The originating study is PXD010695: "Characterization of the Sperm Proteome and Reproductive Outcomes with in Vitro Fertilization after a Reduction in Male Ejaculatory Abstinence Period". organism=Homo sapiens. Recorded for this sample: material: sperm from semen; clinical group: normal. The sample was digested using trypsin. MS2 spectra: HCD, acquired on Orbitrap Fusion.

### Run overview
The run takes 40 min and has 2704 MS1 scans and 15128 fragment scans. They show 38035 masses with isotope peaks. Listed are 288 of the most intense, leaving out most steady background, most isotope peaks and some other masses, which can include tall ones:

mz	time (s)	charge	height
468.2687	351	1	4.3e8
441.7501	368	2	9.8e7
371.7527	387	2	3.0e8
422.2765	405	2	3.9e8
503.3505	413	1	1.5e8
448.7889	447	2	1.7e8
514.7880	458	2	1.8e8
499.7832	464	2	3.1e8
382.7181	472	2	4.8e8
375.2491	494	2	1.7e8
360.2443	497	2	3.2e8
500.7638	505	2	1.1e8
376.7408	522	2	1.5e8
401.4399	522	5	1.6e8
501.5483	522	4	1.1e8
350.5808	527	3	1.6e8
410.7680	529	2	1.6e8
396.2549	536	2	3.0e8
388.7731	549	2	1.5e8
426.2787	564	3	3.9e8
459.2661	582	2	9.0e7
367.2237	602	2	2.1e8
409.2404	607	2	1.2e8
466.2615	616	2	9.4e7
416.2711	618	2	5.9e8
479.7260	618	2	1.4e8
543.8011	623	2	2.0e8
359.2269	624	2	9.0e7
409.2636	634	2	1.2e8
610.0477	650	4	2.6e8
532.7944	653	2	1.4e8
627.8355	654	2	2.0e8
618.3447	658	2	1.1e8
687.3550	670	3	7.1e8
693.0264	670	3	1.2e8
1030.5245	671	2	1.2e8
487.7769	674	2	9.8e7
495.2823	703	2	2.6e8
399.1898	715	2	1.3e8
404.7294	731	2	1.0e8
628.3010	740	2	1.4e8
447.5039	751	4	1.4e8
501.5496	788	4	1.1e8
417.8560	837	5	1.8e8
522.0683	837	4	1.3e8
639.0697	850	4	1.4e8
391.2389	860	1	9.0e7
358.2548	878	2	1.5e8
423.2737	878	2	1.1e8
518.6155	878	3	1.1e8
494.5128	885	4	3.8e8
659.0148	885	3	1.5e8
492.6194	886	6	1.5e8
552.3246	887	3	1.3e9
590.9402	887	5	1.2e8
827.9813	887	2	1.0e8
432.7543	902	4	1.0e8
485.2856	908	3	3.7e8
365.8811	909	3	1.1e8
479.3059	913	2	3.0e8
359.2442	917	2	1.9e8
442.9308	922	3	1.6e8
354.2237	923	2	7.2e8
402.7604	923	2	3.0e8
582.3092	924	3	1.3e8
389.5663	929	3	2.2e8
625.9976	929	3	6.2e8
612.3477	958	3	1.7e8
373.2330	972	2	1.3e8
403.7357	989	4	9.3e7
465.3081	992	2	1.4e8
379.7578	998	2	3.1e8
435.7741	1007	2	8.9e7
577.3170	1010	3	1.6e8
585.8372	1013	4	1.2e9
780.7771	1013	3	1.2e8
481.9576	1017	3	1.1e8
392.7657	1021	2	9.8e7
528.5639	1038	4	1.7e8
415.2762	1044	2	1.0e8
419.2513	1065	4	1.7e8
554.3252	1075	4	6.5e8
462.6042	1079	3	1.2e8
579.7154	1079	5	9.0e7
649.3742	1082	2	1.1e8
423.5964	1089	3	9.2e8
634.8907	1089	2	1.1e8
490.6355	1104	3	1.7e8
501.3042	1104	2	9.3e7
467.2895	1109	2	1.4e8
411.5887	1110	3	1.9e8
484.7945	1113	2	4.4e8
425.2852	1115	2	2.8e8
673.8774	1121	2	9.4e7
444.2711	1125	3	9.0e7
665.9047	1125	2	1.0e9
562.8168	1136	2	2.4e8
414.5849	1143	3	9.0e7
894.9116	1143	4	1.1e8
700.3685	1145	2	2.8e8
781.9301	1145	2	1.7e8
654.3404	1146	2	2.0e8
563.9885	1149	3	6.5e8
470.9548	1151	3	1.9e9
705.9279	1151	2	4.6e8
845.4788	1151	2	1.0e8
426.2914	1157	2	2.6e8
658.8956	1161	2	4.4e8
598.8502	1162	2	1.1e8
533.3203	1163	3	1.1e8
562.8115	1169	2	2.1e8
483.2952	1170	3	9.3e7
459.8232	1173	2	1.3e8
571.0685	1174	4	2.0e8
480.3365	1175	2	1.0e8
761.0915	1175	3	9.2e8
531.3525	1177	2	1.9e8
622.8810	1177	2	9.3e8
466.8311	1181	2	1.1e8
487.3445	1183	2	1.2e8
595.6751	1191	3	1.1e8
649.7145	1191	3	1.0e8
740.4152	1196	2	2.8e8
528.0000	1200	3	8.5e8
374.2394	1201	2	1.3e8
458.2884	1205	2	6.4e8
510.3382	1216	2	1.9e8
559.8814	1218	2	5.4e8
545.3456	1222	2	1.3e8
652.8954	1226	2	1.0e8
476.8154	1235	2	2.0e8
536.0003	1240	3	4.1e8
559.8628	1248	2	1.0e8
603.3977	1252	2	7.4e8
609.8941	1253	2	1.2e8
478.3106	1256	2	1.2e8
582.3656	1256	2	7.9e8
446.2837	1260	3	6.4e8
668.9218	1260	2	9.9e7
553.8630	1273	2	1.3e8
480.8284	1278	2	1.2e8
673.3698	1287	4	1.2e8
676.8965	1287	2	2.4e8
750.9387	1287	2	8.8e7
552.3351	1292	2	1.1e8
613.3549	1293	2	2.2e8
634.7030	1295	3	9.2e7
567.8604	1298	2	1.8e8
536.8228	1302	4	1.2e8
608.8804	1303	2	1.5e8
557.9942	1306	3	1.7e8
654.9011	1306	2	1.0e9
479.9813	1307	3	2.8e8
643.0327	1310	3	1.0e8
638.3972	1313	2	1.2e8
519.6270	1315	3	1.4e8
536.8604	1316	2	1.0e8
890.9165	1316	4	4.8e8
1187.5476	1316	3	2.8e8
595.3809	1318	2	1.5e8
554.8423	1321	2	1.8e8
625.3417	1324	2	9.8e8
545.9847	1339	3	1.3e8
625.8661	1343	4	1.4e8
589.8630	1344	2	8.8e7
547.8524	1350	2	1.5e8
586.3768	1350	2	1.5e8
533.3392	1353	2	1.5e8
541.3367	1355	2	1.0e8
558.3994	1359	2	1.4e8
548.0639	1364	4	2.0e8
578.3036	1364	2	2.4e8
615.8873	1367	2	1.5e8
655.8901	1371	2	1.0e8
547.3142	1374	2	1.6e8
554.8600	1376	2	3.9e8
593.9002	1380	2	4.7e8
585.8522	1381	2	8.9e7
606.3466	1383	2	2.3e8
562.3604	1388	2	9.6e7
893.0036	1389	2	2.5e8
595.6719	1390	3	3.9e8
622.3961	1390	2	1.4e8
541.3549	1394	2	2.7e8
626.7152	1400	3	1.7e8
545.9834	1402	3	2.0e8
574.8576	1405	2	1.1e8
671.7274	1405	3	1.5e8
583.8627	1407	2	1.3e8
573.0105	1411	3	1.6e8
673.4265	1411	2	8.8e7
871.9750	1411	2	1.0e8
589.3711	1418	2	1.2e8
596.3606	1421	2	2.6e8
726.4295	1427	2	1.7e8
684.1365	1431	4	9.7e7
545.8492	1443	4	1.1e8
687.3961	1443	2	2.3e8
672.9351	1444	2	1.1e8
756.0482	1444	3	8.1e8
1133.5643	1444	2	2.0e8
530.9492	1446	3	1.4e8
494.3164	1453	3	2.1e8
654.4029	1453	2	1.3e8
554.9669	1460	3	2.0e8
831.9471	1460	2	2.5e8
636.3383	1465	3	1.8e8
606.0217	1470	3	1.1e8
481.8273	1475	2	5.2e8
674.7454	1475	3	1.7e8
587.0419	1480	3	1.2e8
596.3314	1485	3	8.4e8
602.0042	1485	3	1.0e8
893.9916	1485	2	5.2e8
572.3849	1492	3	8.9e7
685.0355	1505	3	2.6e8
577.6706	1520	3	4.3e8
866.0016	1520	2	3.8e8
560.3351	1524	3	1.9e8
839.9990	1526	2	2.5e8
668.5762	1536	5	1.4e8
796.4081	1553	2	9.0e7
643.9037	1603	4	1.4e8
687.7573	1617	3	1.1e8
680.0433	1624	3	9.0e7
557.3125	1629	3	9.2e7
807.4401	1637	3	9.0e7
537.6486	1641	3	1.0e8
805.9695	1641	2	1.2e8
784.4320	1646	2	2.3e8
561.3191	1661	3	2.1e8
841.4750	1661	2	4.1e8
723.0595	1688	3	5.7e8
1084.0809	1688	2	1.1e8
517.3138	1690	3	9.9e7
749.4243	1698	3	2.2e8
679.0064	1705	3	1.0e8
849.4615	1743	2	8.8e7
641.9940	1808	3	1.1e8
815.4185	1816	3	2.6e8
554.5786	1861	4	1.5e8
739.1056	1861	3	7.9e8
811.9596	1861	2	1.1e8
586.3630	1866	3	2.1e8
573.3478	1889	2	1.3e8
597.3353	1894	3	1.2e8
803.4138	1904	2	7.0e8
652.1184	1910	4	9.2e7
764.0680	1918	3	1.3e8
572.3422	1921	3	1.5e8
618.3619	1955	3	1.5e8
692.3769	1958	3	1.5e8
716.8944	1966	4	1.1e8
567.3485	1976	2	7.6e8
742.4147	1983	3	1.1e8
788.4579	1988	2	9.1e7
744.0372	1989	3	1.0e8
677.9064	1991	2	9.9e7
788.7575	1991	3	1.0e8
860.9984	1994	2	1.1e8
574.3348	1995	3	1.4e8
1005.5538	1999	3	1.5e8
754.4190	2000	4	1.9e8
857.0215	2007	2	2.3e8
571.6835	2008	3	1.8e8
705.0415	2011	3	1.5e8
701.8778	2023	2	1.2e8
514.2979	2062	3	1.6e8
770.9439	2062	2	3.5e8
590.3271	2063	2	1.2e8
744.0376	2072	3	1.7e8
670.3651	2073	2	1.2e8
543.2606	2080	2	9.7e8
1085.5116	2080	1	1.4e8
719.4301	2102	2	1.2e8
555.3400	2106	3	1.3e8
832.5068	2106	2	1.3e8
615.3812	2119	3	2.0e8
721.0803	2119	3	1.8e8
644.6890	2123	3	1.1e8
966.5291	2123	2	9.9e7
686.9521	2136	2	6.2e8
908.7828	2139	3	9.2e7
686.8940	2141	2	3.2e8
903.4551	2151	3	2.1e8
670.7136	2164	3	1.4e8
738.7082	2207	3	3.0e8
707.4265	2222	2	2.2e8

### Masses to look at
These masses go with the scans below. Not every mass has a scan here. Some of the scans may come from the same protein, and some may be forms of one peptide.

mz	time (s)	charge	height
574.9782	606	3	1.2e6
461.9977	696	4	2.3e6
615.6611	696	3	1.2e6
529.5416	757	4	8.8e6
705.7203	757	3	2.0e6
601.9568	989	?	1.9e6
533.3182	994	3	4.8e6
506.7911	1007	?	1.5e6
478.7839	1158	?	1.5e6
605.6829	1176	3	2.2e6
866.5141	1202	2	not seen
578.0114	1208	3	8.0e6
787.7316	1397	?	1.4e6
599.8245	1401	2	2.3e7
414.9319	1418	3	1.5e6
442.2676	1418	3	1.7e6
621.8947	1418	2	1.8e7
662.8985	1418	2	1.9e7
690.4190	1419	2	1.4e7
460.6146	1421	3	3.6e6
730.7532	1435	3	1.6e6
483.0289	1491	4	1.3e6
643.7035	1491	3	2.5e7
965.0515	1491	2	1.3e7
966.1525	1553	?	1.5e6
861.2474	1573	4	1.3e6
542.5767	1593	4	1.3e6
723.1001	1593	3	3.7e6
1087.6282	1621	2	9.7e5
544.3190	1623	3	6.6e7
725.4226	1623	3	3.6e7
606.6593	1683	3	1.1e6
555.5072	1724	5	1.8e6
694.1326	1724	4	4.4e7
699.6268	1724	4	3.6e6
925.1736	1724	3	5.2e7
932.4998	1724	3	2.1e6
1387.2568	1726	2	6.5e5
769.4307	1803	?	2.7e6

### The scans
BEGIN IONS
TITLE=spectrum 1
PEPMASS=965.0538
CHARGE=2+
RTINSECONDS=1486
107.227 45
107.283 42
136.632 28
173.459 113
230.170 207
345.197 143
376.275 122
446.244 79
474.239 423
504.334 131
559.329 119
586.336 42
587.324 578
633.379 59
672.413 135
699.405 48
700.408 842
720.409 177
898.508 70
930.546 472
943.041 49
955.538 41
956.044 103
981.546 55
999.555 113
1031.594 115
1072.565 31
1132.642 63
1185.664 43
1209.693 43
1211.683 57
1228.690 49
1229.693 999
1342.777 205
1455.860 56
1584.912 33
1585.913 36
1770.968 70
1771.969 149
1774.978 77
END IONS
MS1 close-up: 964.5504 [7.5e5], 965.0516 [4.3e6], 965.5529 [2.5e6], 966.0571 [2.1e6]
Interpreted peaks: 376.275: y1, 504.334: y2, 633.379: y3, 720.409: y4, 930.546: y6, 1031.594: y7, 1132.642: y8, 1229.693: y9, 1342.777: y10, 1455.860: y11, 1584.912: y12, 345.197: b1, 474.239: b2, 587.324: b3, 700.408: b4, 898.508: b6, 999.555: b7, 1209.693: b9, 1211.683: y9-H2O, 981.546: b7-H2O, 446.244: a2, 559.329: a3, 672.413: a4, 956.044: p-H2O++, 230.170: tag ion, 1585.913: y12 13C
Possible sequences: {"(tmt)-DEILPTTPISEQK(tmt)": "high"}
From: Small ribosomal subunit protein uS3 (RPS3, P23396)

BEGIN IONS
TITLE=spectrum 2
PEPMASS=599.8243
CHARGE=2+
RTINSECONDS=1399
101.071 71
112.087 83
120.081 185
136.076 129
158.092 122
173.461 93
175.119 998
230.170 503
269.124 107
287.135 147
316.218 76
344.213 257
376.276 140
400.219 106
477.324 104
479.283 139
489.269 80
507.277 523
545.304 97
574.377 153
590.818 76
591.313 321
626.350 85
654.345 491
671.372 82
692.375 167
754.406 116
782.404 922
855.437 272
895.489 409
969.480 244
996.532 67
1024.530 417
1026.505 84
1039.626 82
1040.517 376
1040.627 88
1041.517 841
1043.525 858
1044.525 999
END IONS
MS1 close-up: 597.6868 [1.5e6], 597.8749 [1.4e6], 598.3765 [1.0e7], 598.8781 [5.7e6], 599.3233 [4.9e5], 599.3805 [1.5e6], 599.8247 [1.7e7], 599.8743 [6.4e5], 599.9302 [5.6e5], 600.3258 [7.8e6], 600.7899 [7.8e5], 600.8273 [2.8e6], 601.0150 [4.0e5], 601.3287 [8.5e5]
Interpreted peaks: 175.119: y1, 545.304: y4, 692.375: y5, 855.437: y6, 344.213: b1, 507.277: b2, 654.345: b3, 782.404: b4, 895.489: b5, 1024.530: b6, 158.092: y1-NH3, 287.135: y2-NH3, 400.219: y3-NH3, 489.269: b2-H2O, 316.218: a1, 479.283: a2, 626.350: a3, 754.406: a4, 996.532: a6, 590.818: p-H2O++, 591.313: p-NH3++, 101.071: imm(Q), 112.087: imm(R-NH3), 120.081: imm(F), 136.076: imm(Y), 230.170: tag ion
Possible sequences: {"(tmt)-NYFQLER": "high"}
From: Dynein regulatory complex subunit 4 (GAS8, O95995)

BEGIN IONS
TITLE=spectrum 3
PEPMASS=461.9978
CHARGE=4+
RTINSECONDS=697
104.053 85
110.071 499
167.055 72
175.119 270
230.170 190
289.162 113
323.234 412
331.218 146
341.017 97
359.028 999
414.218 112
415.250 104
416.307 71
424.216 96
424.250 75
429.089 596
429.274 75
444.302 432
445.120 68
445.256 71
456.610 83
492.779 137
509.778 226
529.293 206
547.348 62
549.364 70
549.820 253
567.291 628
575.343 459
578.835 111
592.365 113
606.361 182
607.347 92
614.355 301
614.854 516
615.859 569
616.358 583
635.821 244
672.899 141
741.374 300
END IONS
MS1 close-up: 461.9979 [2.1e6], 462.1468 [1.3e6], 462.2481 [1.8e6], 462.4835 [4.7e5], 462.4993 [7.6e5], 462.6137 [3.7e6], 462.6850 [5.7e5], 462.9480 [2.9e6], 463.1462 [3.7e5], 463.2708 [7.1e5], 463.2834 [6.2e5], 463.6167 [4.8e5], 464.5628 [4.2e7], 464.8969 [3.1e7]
Interpreted peaks: 175.119: y1, 289.162: y2, 445.256: y5++, 509.778: y6++, 567.291: y7++, 635.821: y8++, 424.216: y8+++, 331.218: b1, 444.302: b2, 575.343: b3, 414.218: b5++, 416.307: a2, 547.348: a3, 104.053: imm(M), 110.071: imm(H), 230.170: tag ion
Possible sequences: {"(tmt)-TIMHDENK(tmt)ENR": "high"}
From: Dedicator of cytokinesis protein 1 (DOCK1, Q14185)

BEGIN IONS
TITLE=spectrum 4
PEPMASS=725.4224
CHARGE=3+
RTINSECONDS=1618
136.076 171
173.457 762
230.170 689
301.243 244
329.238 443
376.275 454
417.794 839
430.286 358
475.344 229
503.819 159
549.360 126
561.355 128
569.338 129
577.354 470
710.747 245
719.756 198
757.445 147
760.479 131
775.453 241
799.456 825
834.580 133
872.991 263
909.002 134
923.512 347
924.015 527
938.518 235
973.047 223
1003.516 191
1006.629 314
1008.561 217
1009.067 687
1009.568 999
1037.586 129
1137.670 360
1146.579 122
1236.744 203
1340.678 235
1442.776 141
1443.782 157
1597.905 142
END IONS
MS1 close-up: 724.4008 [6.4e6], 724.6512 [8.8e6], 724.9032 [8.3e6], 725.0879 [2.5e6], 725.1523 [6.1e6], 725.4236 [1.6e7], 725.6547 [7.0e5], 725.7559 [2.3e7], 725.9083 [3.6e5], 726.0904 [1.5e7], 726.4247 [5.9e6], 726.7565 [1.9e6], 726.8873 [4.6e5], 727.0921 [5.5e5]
Interpreted peaks: 376.275: y1, 834.580: y3, 417.794: y3++, 1006.629: y5, 503.819: y5++, 1137.670: y6, 569.338: y6++, 1236.744: y7, 1597.905: y10, 799.456: y10++, 872.991: y11++, 923.512: y12++, 329.238: b1, 430.286: b2, 577.354: b3, 775.453: b5, 938.518: b6, 1037.586: b7, 1340.678: b10, 757.445: b5-H2O, 301.243: a1, 549.360: a3, 136.076: imm(Y), 230.170: tag ion, 924.015: y12++ 13C
Possible sequences: {"(tmt)-VTFPTYVMGDTK(tmt)K(tmt)": "high"}
From: Isoform 3 of Calcium-binding tyrosine phosphorylation-regulated protein (CABYR, O75952-3)

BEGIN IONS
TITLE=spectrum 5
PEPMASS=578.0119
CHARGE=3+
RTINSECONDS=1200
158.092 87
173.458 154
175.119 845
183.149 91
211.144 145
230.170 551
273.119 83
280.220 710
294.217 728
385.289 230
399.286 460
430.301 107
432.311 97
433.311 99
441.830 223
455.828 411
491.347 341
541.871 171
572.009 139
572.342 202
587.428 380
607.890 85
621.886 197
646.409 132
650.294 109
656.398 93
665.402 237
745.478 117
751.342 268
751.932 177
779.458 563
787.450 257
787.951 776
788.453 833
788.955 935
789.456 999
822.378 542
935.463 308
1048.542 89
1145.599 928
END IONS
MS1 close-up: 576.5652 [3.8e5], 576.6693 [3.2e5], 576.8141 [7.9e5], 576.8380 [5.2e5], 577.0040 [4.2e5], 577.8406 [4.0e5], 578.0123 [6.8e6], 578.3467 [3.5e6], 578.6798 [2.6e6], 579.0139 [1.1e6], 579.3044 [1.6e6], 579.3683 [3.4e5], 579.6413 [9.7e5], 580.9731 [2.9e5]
Interpreted peaks: 175.119: y1, 650.294: y5, 751.342: y6, 822.378: y7, 935.463: y8, 1048.542: y9, 1145.599: y10, 587.428: b1, 294.217: b1++, 399.286: b3++, 455.828: b4++, 491.347: b5++, 541.871: b6++, 621.886: b7++, 665.402: b8++, 779.458: b10++, 158.092: y1-NH3, 273.119: y2-NH3, 656.398: b8-H2O++, 572.009: p-H2O+++, 572.342: p-NH3+++, 183.149: internal-PL-CO, 211.144: internal-PL, 230.170: tag ion
Possible sequences: {"(tmt)-K(tmt)PLIATC(cam)SLDR": "high"}
From: Cilia- and flagella-associated protein 57 (CFAP57, Q96MR6)

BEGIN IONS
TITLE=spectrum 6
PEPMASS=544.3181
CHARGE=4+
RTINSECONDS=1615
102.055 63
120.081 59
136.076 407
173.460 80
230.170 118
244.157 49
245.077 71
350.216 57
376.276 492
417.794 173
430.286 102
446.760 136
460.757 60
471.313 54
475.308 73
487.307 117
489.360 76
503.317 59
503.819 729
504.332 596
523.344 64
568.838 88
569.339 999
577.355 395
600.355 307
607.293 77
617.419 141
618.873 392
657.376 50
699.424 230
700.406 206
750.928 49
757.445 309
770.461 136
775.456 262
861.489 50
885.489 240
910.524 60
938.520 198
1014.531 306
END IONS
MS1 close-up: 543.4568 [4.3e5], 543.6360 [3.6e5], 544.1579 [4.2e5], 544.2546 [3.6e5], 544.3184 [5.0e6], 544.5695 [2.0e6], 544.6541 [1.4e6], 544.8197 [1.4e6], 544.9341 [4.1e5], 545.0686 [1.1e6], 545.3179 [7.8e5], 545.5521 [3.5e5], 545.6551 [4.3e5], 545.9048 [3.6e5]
The same neutral mass as scan 4, in a different charge state and at about the same time. Shared peaks include scan 4's b2, b3, b5, b6, y1, y3++, y5++ and y6++.
Interpreted peaks: 376.276: y1, 417.794: y3++, 475.308: y4++, 503.819: y5++, 569.339: y6++, 618.873: y7++, 700.406: y8++, 750.928: y9++, 430.286: b2, 577.355: b3, 775.456: b5, 938.520: b6, 757.445: b5-H2O, 910.524: a6, 120.081: imm(F), 136.076: imm(Y), 230.170: tag ion
Possible sequences: {"(tmt)-VTFPTYVMGDTK(tmt)K(tmt)": "high"}
From: Isoform 3 of Calcium-binding tyrosine phosphorylation-regulated protein (CABYR, O75952-3)
Apparently also in the isolation window: (tmt)-IQEVADELQK(tmt) [z=3] - 471.313: b2, 504.332: y2, 600.355: b3, 617.419: y3, 699.424: b4, 770.461: b5, 861.489: y5, 885.489: b6, 1014.531: b7

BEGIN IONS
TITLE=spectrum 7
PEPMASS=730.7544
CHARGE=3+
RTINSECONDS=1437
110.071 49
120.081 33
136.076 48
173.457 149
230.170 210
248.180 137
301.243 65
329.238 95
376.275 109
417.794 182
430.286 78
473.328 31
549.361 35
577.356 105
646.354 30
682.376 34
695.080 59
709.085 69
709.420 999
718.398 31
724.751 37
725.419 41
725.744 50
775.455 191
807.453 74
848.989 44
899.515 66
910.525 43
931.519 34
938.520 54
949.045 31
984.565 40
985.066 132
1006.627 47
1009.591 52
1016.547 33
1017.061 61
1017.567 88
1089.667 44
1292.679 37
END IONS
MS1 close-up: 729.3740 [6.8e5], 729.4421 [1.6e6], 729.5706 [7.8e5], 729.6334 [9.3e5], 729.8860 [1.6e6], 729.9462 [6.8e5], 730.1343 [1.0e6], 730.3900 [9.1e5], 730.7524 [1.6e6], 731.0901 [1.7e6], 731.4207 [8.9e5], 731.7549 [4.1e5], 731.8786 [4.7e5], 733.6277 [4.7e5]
Against scan 4, the neutral mass is about 16.00 Da heavier. Recurring here: that scan's b1, b2, b3, b5, b6, y1, y3++ and y5. Moved by the same mass, divided by the ion's charge: that scan's y10++ to 807.453, y12++ to 931.519.
Interpreted peaks: 376.275: y1, 417.794: y3++, 1006.627: y5, 807.453: y10++, 931.519: y12++, 329.238: b1, 430.286: b2, 577.356: b3, 775.455: b5, 938.520: b6, 1089.667: y6-CH4SO, 899.515: y12-CH4SO++, 1292.679: b10-CH4SO, 301.243: a1, 549.361: a3, 910.525: a6, 709.420: p-CH4SO+++, 724.751: p-H2O+++, 120.081: imm(F), 136.076: imm(Y), 230.170: tag ion
Possible sequences: {"(tmt)-VTFPTYVM(ox)GDTK(tmt)K(tmt)": "high"}
From: Isoform 3 of Calcium-binding tyrosine phosphorylation-regulated protein (CABYR, O75952-3)

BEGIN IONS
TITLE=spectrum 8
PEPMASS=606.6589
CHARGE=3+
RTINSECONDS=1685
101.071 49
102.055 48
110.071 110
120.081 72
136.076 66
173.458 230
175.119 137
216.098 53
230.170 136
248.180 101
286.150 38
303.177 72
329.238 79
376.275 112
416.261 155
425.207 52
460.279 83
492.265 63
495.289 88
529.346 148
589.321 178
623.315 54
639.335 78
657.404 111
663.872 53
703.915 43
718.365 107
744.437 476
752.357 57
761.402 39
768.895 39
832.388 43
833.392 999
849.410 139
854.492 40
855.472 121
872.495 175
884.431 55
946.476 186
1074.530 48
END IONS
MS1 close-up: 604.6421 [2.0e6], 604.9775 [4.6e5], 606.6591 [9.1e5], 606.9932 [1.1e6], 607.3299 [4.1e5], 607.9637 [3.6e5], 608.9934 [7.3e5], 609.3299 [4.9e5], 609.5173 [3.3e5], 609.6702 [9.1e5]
Interpreted peaks: 175.119: y1, 303.177: y2, 416.261: y3, 529.346: y4, 657.404: y5, 744.437: y6, 872.495: y7, 329.238: b1, 460.279: b2, 589.321: b3, 718.365: b4, 833.392: b5, 946.476: b6, 1074.530: b7, 286.150: y2-NH3, 854.492: y7-H2O, 855.472: y7-NH3, 216.098: internal-QS, 101.071: imm(Q), 102.055: imm(E), 230.170: tag ion
Possible sequences: {"(tmt)-VMEEDLQSQLLQR": "high"}
From: 8-oxo-dGDP phosphatase NUDT18 (NUDT18, Q6ZVK8)

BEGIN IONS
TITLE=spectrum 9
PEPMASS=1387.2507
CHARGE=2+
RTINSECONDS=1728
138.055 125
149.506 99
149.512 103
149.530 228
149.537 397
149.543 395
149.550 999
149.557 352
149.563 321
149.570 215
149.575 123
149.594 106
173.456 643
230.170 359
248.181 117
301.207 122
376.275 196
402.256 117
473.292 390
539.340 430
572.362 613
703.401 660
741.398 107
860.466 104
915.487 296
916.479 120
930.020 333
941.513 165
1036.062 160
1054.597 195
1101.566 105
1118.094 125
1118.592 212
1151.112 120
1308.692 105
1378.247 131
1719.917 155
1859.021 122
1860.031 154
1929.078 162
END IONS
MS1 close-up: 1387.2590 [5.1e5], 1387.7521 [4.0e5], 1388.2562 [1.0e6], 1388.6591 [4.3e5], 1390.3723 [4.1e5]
Interpreted peaks: 376.275: y1, 539.340: y2, 741.398: y4, 941.513: y6, 1054.597: y7, 1859.021: y12, 930.020: y12++, 1036.062: y14++, 1151.112: y16++, 301.207: b1, 402.256: b2, 473.292: b3, 572.362: b4, 703.401: b5, 915.487: b7, 1719.917: b12, 860.466: b12++, 1118.094: b17++, 1378.247: p-H2O++, 230.170: tag ion, 1118.592: b17++ 13C, 1860.031: y12 13C
Possible sequences: {"(tmt)-ATAVMPDGQFK(tmt)DISLSDYK(tmt)": "high"}
From: Peroxiredoxin-1 (PRDX1, Q06830)

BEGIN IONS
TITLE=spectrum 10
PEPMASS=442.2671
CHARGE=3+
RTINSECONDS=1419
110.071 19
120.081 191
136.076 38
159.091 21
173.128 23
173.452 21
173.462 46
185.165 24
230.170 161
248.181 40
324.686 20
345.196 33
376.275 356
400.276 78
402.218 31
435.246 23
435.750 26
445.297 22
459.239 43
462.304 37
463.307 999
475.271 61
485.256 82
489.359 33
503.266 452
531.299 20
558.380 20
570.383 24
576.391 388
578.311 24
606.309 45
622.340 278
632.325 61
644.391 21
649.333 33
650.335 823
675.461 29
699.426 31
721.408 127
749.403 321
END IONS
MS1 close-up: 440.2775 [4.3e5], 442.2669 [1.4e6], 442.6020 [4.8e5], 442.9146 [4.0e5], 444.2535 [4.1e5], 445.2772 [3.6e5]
Interpreted peaks: 376.275: y1, 463.307: y2, 576.391: y3, 675.461: y4, 345.196: b1, 402.218: b2, 503.266: b3, 650.335: b4, 749.403: b5, 445.297: y2-H2O, 558.380: y3-H2O, 485.256: b3-H2O, 632.325: b4-H2O, 475.271: a3, 622.340: a4, 721.408: a5, 120.081: imm(F), 230.170: tag ion
Possible sequences: {"(tmt)-DGTFVISK(tmt)": "high"}
From: Phosphatidylglycerophosphatase and protein-tyrosine phosphatase 1 (PTPMT1, Q8WUK0)

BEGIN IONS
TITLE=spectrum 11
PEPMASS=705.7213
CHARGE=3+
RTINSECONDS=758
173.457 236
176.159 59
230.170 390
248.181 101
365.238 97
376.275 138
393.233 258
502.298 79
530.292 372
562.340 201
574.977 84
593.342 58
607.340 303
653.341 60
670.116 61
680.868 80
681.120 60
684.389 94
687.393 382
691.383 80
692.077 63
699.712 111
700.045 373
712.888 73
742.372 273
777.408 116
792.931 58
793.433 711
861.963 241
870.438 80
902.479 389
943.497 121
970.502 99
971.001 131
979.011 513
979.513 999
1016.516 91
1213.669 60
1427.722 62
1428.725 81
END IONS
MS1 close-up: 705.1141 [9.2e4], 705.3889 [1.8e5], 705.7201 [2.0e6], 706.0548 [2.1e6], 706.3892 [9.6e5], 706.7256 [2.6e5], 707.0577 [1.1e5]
Interpreted peaks: 376.275: y1, 562.340: y3, 691.383: y4, 902.479: y6, 1016.516: y7, 687.393: y8++, 793.433: y10++, 861.963: y11++, 574.977: y11+++, 393.233: b1, 530.292: b2, 742.372: b4, 1213.669: b6, 607.340: b6++, 712.888: b8++, 777.408: b9++, 870.438: b11++, 365.238: a1, 502.298: a2, 699.712: p-H2O+++, 700.045: p-NH3+++, 684.389: internal-PDK(tmt)N, 230.170: tag ion
Possible sequences: {"(tmt)-YHPDK(tmt)NPNEGEK(tmt)": "high"}
From: DnaJ homolog subfamily A member 1 (DNAJA1, P31689)

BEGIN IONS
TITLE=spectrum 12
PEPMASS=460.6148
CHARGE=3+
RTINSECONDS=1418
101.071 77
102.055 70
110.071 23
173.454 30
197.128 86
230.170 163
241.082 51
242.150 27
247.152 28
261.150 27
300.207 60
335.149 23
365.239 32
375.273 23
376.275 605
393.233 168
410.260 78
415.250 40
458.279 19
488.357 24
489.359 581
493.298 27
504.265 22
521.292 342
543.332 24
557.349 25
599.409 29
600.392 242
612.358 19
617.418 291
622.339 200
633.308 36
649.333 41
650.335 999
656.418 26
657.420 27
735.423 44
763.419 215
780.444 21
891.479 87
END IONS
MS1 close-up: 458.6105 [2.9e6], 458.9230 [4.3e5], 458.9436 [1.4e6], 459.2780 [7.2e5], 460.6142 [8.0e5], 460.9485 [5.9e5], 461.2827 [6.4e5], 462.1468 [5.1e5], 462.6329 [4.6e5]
Interpreted peaks: 376.275: y1, 489.359: y2, 617.418: y3, 393.233: b1, 521.292: b2, 650.335: b3, 763.419: b4, 891.479: b5, 599.409: y3-H2O, 600.392: y3-NH3, 504.265: b2-NH3, 633.308: b3-NH3, 365.239: a1, 493.298: a2, 622.339: a3, 735.423: a4, 242.150: internal-LQ, 101.071: imm(Q), 102.055: imm(E), 230.170: tag ion
Possible sequences: {"(tmt)-YQELQLK(tmt)": "high"}
From: Cilia- and flagella-associated protein 57 (CFAP57, Q96MR6)

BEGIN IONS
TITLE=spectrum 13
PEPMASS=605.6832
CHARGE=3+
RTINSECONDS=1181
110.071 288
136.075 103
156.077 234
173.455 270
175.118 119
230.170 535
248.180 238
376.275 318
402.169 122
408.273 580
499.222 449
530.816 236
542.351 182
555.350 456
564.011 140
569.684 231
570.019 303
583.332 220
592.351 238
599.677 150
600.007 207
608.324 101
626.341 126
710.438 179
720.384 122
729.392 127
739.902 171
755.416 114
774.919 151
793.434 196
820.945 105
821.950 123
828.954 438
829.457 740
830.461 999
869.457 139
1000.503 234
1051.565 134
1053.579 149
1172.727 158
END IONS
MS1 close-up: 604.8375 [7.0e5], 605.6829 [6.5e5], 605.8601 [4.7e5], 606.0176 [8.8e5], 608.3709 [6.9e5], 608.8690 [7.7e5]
Interpreted peaks: 376.275: y1, 592.351: y3, 755.416: y4, 869.457: y5, 1000.503: y6, 408.273: b3++, 530.816: b5++, 720.384: b8++, 599.677: p-H2O+++, 600.007: p-NH3+++, 136.075: imm(Y), 230.170: tag ion
Possible sequences: {"(tmt)-LK(tmt)DMNYSEK(tmt)": "high"}
From: Cilia- and flagella-associated protein 57 (CFAP57, Q96MR6)

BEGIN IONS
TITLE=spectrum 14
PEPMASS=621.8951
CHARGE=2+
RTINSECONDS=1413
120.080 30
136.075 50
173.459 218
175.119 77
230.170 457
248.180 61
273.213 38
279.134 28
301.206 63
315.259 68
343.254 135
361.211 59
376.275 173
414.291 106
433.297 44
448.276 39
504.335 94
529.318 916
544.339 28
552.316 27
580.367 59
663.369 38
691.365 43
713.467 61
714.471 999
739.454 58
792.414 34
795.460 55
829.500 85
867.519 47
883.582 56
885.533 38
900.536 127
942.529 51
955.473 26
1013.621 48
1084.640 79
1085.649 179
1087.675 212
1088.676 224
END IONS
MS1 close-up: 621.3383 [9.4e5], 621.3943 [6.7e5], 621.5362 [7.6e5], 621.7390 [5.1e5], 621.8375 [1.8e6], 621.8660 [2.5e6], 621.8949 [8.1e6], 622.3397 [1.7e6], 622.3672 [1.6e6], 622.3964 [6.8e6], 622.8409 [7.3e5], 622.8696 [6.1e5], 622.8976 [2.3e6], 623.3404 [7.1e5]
Interpreted peaks: 376.275: y1, 504.335: y2, 714.471: y4, 829.500: y5, 900.536: y6, 343.254: b1, 414.291: b2, 529.318: b3, 739.454: b5, 867.519: b6, 315.259: a1, 230.170: tag ion
Possible sequences: {"(tmt)-LADPLQK(tmt)": "high"}
From: Dynein regulatory complex subunit 4 (GAS8, O95995)
Apparently also in the isolation window: (tmt)-AFSQFGK(tmt) [z=2] - 433.297: y2, 448.276: b2, 580.367: y3, 663.369: b4, 795.460: y5, 942.529: y6

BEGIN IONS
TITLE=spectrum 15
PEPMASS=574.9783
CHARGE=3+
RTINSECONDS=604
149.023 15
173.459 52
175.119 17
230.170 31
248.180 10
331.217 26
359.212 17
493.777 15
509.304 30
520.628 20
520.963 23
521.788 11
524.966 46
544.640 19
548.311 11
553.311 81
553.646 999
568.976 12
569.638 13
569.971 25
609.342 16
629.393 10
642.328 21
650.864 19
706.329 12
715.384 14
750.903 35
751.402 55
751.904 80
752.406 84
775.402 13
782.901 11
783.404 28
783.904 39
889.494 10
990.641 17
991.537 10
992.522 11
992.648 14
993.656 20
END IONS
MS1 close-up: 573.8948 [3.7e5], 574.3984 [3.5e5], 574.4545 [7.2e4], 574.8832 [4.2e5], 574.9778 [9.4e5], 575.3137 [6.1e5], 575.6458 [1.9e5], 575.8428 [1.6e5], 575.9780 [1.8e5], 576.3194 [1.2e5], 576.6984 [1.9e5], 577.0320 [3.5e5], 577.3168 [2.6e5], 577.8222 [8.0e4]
Interpreted peaks: 175.119: y1, 509.304: y7++, 609.342: y9++, 359.212: b1, 706.329: b4, 629.393: y3-NH3, 642.328: b4-CH4SO, 331.217: a1, 553.646: p-CH4SO+++, 568.976: p-H2O+++, 230.170: tag ion
Possible sequences: {"(tmt)-EM(ox)AEVSGQNK(tmt)R": "fairly high"}
From: Dynein regulatory complex subunit 4 (GAS8, O95995)

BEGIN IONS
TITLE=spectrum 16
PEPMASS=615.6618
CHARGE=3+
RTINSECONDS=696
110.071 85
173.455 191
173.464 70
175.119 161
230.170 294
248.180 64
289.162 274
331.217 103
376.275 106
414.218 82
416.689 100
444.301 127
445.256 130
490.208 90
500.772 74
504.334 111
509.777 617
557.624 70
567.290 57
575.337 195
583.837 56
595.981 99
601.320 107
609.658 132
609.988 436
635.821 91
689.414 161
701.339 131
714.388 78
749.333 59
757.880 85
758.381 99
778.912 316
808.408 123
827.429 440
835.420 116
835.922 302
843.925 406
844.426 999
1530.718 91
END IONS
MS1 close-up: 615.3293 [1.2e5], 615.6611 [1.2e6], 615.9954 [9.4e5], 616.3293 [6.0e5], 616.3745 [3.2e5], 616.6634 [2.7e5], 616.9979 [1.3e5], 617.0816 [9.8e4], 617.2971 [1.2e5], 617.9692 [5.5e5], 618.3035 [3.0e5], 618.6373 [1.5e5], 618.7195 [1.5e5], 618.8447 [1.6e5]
Same neutral mass as scan 3, at another charge and at about the same time. Recurring here: that scan's b3, b5++, y1, y2, y5++, y6++, y7++ and y8++.
Interpreted peaks: 175.119: y1, 289.162: y2, 445.256: y5++, 509.777: y6++, 567.290: y7++, 635.821: y8++, 701.339: y9++, 757.880: y10++, 331.217: b1, 444.301: b2, 575.337: b3, 827.429: b5, 414.218: b5++, 714.388: b8++, 778.912: b9++, 500.772: y6-H2O++, 609.658: p-H2O+++, 609.988: p-NH3+++, 110.071: imm(H), 230.170: tag ion, 758.381: y10++ 13C
Possible sequences: {"(tmt)-TIMHDENK(tmt)ENR": "high"}
From: Dedicator of cytokinesis protein 1 (DOCK1, Q14185)

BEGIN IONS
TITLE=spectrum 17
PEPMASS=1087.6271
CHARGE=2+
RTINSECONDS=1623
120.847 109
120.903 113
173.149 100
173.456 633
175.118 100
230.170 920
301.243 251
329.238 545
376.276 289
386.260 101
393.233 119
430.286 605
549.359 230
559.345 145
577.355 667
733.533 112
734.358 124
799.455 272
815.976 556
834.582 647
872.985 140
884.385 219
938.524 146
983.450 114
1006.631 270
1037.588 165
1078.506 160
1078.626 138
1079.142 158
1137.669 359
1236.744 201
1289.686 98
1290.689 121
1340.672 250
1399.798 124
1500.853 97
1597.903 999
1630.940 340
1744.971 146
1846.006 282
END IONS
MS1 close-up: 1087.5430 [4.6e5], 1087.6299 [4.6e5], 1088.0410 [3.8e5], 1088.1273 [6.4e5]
Same neutral mass as scan 6, at another charge and at about the same time. Recurring here: that scan's b2, b3, b6 and y1.
Interpreted peaks: 376.276: y1, 733.533: y2, 834.582: y3, 1006.631: y5, 1137.669: y6, 1236.744: y7, 1399.798: y8, 1500.853: y9, 1597.903: y10, 799.455: y10++, 1744.971: y11, 872.985: y11++, 1846.006: y12, 329.238: b1, 430.286: b2, 577.355: b3, 938.524: b6, 1037.588: b7, 1340.672: b10, 559.345: b3-H2O, 301.243: a1, 549.359: a3, 1078.626: p-H2O++, 230.170: tag ion
Possible sequences: {"(tmt)-VTFPTYVMGDTK(tmt)K(tmt)": "high"}
From: Isoform 3 of Calcium-binding tyrosine phosphorylation-regulated protein (CABYR, O75952-3)

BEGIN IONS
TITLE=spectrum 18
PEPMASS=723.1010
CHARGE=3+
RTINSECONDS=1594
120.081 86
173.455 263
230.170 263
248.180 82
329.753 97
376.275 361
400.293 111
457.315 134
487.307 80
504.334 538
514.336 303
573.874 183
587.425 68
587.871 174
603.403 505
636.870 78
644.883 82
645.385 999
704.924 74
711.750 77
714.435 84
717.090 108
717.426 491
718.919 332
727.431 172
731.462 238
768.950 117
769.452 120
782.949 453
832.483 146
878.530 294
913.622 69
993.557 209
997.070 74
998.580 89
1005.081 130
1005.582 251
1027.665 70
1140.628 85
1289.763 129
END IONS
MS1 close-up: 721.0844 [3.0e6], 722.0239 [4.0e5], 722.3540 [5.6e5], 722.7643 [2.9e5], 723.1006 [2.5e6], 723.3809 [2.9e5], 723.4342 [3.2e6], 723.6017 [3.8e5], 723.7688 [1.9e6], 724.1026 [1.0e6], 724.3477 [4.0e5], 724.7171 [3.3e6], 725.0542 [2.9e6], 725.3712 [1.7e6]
Interpreted peaks: 376.275: y1, 504.334: y2, 603.403: y3, 731.462: y4, 878.530: y5, 993.557: y6, 1140.628: y7, 587.425: b1, 400.293: b3++, 913.622: b4, 457.315: b4++, 1027.665: b5, 514.336: b5++, 587.871: b6++, 1289.763: b7, 645.385: b7++, 718.919: b8++, 782.949: b9++, 832.483: b10++, 487.307: y2-NH3, 714.435: y4-NH3, 636.870: b7-NH3++, 717.090: p-H2O+++, 717.426: p-NH3+++, 120.081: imm(F), 230.170: tag ion
Possible sequences: {"(tmt)-K(tmt)VLNNFDFQVQK(tmt)": "high"}
From: Cilia- and flagella-associated protein 57 (CFAP57, Q96MR6)

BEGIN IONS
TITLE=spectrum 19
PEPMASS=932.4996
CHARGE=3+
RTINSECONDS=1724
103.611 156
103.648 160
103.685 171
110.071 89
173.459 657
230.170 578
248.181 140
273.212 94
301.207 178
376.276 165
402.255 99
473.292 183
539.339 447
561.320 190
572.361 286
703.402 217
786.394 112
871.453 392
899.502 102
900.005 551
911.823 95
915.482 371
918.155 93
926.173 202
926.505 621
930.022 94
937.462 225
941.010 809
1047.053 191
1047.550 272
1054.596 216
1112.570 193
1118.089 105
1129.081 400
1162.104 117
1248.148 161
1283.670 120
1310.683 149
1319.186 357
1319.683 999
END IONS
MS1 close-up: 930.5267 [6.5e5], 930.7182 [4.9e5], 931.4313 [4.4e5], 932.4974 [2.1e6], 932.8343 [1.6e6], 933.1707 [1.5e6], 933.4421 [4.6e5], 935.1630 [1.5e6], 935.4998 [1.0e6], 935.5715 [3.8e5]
Compared with scan 9, this peptide measures about 21.99 Da heavier. Recurring here: scan 9's b2, b3, b4, b5, b7, y1, y2 and y7. Moved by the same mass, divided by the ion's charge: that scan's b12++ to 871.453, b17++ to 1129.081, y12++ to 941.010, y14++ to 1047.053, y16++ to 1162.104.
Interpreted peaks: 376.276: y1, 539.339: y2, 1054.596: y7, 941.010: y12++, 1047.053: y14++, 1112.570: y15++, 1162.104: y16++, 1248.148: y18++, 301.207: b1, 402.255: b2, 473.292: b3, 572.361: b4, 703.402: b5, 915.482: b7, 871.453: b12++, 1129.081: b17++, 273.212: a1, 926.505: p-H2O+++, 230.170: tag ion, 1047.550: y14++ 13C
Possible sequences: {"(tmt)-ATAVMPDGQFK(tmt)DISLSDYK(tmt) and a sodium ion in place of a proton (+21.982 Da), position not fixed by the fragments": "fairly high"}
From: Peroxiredoxin-1 (PRDX1, Q06830)

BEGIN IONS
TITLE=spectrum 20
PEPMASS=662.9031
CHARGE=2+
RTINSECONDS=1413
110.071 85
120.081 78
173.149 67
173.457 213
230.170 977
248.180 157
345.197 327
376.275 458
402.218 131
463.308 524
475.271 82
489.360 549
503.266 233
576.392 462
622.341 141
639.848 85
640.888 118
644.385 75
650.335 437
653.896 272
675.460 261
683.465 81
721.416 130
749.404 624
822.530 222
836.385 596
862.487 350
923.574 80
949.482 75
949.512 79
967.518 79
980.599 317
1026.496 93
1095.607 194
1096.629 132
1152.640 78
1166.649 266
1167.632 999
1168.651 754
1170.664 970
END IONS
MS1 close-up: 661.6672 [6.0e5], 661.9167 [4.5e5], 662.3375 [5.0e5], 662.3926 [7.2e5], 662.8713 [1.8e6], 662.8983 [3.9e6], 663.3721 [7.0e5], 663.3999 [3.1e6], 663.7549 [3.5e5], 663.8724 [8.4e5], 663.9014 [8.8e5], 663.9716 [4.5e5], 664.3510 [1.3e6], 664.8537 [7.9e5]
The same neutral mass as scan 10, at another charge and at about the same time. The peaks in common include that scan's b2, b3, b4, b5, y1, y2, y3 and y4.
Interpreted peaks: 376.275: y1, 463.308: y2, 576.392: y3, 675.460: y4, 822.530: y5, 923.574: y6, 980.599: y7, 345.197: b1, 402.218: b2, 503.266: b3, 650.335: b4, 749.404: b5, 862.487: b6, 949.512: b7, 475.271: a3, 622.341: a4, 653.896: p-H2O++, 120.081: imm(F), 230.170: tag ion
Possible sequences: {"(tmt)-DGTFVISK(tmt)": "fairly high"}
From: Phosphatidylglycerophosphatase and protein-tyrosine phosphatase 1 (PTPMT1, Q8WUK0)

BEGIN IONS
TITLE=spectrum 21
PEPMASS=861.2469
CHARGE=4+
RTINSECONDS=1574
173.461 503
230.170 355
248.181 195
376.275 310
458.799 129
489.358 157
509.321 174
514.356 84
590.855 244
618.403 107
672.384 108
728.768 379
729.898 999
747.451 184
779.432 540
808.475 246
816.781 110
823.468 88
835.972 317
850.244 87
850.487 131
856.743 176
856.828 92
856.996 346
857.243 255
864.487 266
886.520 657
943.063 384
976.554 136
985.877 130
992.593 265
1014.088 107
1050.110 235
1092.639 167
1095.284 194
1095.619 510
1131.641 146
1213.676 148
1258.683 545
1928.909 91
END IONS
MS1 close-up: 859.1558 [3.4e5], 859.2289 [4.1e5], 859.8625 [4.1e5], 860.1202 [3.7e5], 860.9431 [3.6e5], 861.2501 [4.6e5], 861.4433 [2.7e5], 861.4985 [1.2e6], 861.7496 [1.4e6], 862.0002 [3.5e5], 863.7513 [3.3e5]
Interpreted peaks: 376.275: y1, 489.358: y2, 618.403: y3, 747.451: y4, 976.554: y6, 1258.683: y9, 808.475: y10++, 886.520: y12++, 943.063: y13++, 992.593: y14++, 1050.110: y15++, 1131.641: y16++, 458.799: b4++, 509.321: b5++, 590.855: b6++, 672.384: b7++, 729.898: b8++, 779.432: b9++, 835.972: b10++, 864.487: b11++, 1092.639: b13++, 728.768: b13+++, 856.743: p-H2O++++, 856.996: p-NH3++++, 514.356: internal-GVK(tmt), 230.170: tag ion, 857.243: p-NH3++++ 13C
Possible sequences: {"(tmt)-VK(tmt)ETTYYDVLGVK(tmt)PNATQEELK(tmt)": "high"}
From: DnaJ homolog subfamily A member 1 (DNAJA1, P31689)

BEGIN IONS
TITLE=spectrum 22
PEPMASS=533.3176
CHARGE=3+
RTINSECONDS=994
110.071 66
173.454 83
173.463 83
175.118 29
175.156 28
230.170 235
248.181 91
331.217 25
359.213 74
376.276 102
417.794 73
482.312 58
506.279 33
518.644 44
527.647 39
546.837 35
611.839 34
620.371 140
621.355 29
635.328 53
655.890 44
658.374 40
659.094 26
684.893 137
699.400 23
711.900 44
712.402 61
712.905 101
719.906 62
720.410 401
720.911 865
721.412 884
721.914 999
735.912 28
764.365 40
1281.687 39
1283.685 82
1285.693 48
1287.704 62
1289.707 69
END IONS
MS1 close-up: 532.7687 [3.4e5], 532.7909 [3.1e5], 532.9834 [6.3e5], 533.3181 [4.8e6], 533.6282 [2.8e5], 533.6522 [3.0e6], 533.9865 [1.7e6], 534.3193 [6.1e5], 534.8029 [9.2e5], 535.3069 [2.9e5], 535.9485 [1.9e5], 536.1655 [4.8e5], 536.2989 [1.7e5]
Interpreted peaks: 376.276: y1, 417.794: y3++, 482.312: y4++, 546.837: y5++, 620.371: y6++, 359.213: b1, 506.279: b2, 635.328: b3, 764.365: b4, 611.839: b6++, 331.217: a1, 527.647: p-NH3+++, 230.170: tag ion
Possible sequences: {"(tmt)-EFEETK(tmt)K(tmt)": "fairly high"}
From: Cilia- and flagella-associated protein 57 (CFAP57, Q96MR6)

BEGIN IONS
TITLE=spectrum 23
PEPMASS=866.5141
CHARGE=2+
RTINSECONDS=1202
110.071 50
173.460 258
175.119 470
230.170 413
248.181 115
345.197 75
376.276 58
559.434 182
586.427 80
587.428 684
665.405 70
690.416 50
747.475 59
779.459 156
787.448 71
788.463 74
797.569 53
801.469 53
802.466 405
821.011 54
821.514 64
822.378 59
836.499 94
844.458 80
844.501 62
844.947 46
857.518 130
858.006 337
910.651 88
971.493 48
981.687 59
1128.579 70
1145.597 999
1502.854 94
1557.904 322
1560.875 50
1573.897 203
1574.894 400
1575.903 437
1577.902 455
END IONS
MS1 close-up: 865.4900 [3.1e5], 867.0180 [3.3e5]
The same neutral mass as scan 5, at another charge and at about the same time. The peaks in common include scan 5's b1, b8++, b10++, y1, y7 and y10.
Interpreted peaks: 175.119: y1, 822.378: y7, 1145.597: y10, 587.428: b1, 797.569: b3, 910.651: b4, 981.687: b5, 665.405: b8++, 1557.904: b10, 779.459: b10++, 1128.579: y10-NH3, 559.434: a1, 858.006: p-NH3++, 230.170: tag ion
Possible sequences: {"(tmt)-K(tmt)PLIATC(cam)SLDR": "high"}
From: Cilia- and flagella-associated protein 57 (CFAP57, Q96MR6)

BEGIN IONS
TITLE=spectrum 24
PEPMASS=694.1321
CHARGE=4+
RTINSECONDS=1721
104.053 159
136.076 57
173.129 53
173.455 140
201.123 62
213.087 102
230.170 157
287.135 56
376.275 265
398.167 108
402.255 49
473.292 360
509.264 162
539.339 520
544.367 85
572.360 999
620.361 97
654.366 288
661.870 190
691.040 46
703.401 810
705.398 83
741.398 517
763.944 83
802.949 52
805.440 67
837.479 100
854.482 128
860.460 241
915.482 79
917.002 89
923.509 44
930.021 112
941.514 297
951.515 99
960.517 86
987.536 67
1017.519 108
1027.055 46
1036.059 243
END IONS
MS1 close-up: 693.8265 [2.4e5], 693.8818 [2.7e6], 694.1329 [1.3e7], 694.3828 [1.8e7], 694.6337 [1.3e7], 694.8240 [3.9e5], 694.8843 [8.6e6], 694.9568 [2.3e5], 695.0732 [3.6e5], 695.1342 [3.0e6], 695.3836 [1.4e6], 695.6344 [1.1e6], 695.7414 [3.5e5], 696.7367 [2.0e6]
Same neutral mass as scan 9, in a different charge state and at about the same time. Recurring here: that scan's b7, b12++, y1, y2, y4, y6, y12++ and y14++.
Interpreted peaks: 376.275: y1, 539.339: y2, 654.366: y3, 741.398: y4, 854.482: y5, 941.514: y6, 763.944: y9++, 837.479: y10++, 930.021: y12++, 987.536: y13++, 1036.059: y14++, 691.040: y14+++, 402.255: b2, 473.292: b3, 572.360: b4, 703.401: b5, 915.482: b7, 802.949: b11++, 860.460: b12++, 917.002: b13++, 960.517: b14++, 923.509: y6-H2O, 1027.055: y14-H2O++, 951.515: b14-H2O++, 544.367: a4, 173.129: internal-IS-CO, 201.123: internal-IS, 213.087: internal-PD, 398.167: internal-PDGQ, 620.361: internal-FK(tmt)D, 104.053: imm(M), 136.076: imm(Y), 230.170: tag ion
Possible sequences: {"(tmt)-ATAVMPDGQFK(tmt)DISLSDYK(tmt)": "high"}
From: Peroxiredoxin-1 (PRDX1, Q06830)

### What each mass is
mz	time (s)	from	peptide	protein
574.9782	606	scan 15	(tmt)-EM(ox)AEVSGQNK(tmt)R	GAS8
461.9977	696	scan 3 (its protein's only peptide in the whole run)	(tmt)-TIMHDENK(tmt)ENR	DOCK1 (rests on one peptide)
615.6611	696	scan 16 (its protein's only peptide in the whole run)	(tmt)-TIMHDENK(tmt)ENR	DOCK1 (rests on one peptide)
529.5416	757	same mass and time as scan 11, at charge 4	(tmt)-YHPDK(tmt)NPNEGEK(tmt)	DNAJA1
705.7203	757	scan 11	(tmt)-YHPDK(tmt)NPNEGEK(tmt)	DNAJA1
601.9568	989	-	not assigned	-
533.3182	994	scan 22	(tmt)-EFEETK(tmt)K(tmt)	CFAP57
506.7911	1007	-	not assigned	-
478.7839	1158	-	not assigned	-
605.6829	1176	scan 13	(tmt)-LK(tmt)DMNYSEK(tmt)	CFAP57
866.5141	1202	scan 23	(tmt)-K(tmt)PLIATC(cam)SLDR	CFAP57
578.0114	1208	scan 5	(tmt)-K(tmt)PLIATC(cam)SLDR	CFAP57
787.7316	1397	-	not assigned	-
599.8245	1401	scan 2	(tmt)-NYFQLER	GAS8
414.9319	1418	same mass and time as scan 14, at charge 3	(tmt)-LADPLQK(tmt)	GAS8
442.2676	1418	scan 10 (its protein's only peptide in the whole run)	(tmt)-DGTFVISK(tmt)	PTPMT1 (rests on one peptide)
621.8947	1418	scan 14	(tmt)-LADPLQK(tmt)	GAS8
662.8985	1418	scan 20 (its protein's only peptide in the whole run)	(tmt)-DGTFVISK(tmt)	PTPMT1 (rests on one peptide)
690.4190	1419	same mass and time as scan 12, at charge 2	(tmt)-YQELQLK(tmt)	CFAP57
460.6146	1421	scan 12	(tmt)-YQELQLK(tmt)	CFAP57
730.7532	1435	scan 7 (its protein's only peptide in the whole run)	(tmt)-VTFPTYVM(ox)GDTK(tmt)K(tmt)	CABYR (rests on one peptide)
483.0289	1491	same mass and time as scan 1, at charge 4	(tmt)-DEILPTTPISEQK(tmt)	RPS3
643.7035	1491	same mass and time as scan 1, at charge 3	(tmt)-DEILPTTPISEQK(tmt)	RPS3
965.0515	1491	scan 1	(tmt)-DEILPTTPISEQK(tmt)	RPS3
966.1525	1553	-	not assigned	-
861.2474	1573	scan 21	(tmt)-VK(tmt)ETTYYDVLGVK(tmt)PNATQEELK(tmt)	DNAJA1
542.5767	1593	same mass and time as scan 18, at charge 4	(tmt)-K(tmt)VLNNFDFQVQK(tmt)	CFAP57
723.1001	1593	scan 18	(tmt)-K(tmt)VLNNFDFQVQK(tmt)	CFAP57
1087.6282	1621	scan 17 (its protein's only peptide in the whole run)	(tmt)-VTFPTYVMGDTK(tmt)K(tmt)	CABYR (rests on one peptide)
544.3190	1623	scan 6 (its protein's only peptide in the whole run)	(tmt)-VTFPTYVMGDTK(tmt)K(tmt)	CABYR (rests on one peptide)
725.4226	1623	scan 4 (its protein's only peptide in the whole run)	(tmt)-VTFPTYVMGDTK(tmt)K(tmt)	CABYR (rests on one peptide)
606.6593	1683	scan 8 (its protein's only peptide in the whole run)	(tmt)-VMEEDLQSQLLQR	NUDT18 (rests on one peptide)
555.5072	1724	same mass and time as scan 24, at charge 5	(tmt)-ATAVMPDGQFK(tmt)DISLSDYK(tmt)	PRDX1
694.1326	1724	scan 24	(tmt)-ATAVMPDGQFK(tmt)DISLSDYK(tmt)	PRDX1
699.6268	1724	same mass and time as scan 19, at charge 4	(tmt)-ATAVMPDGQFK(tmt)DISLSDYK(tmt) plus a sodium ion in place of a proton (+21.982 Da), site not determined	PRDX1
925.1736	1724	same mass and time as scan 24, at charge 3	(tmt)-ATAVMPDGQFK(tmt)DISLSDYK(tmt)	PRDX1
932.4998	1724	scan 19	(tmt)-ATAVMPDGQFK(tmt)DISLSDYK(tmt), carrying a sodium ion in place of a proton (+21.982 Da) at an undetermined site	PRDX1
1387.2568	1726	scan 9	(tmt)-ATAVMPDGQFK(tmt)DISLSDYK(tmt)	PRDX1
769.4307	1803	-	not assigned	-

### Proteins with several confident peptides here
- Scans 2, 14 and 15: 3 peptides of Dynein regulatory complex subunit 4 (GAS8, O95995). These scans cover residues 50-56 and 268-285 of its 478 residues.
- Scans 5, 12, 13, 18, 22 and 23: 5 peptides of Cilia- and flagella-associated protein 57 (CFAP57, Q96MR6). These scans cover residues 98-109, 401-411, 721-729, 795-801 and 855-861 of its 1250 residues.
- Scans 11 and 21: 2 peptides of DnaJ homolog subfamily A member 1 (DNAJA1, P31689). These scans cover residues 2-23 and 33-44 of its 397 residues.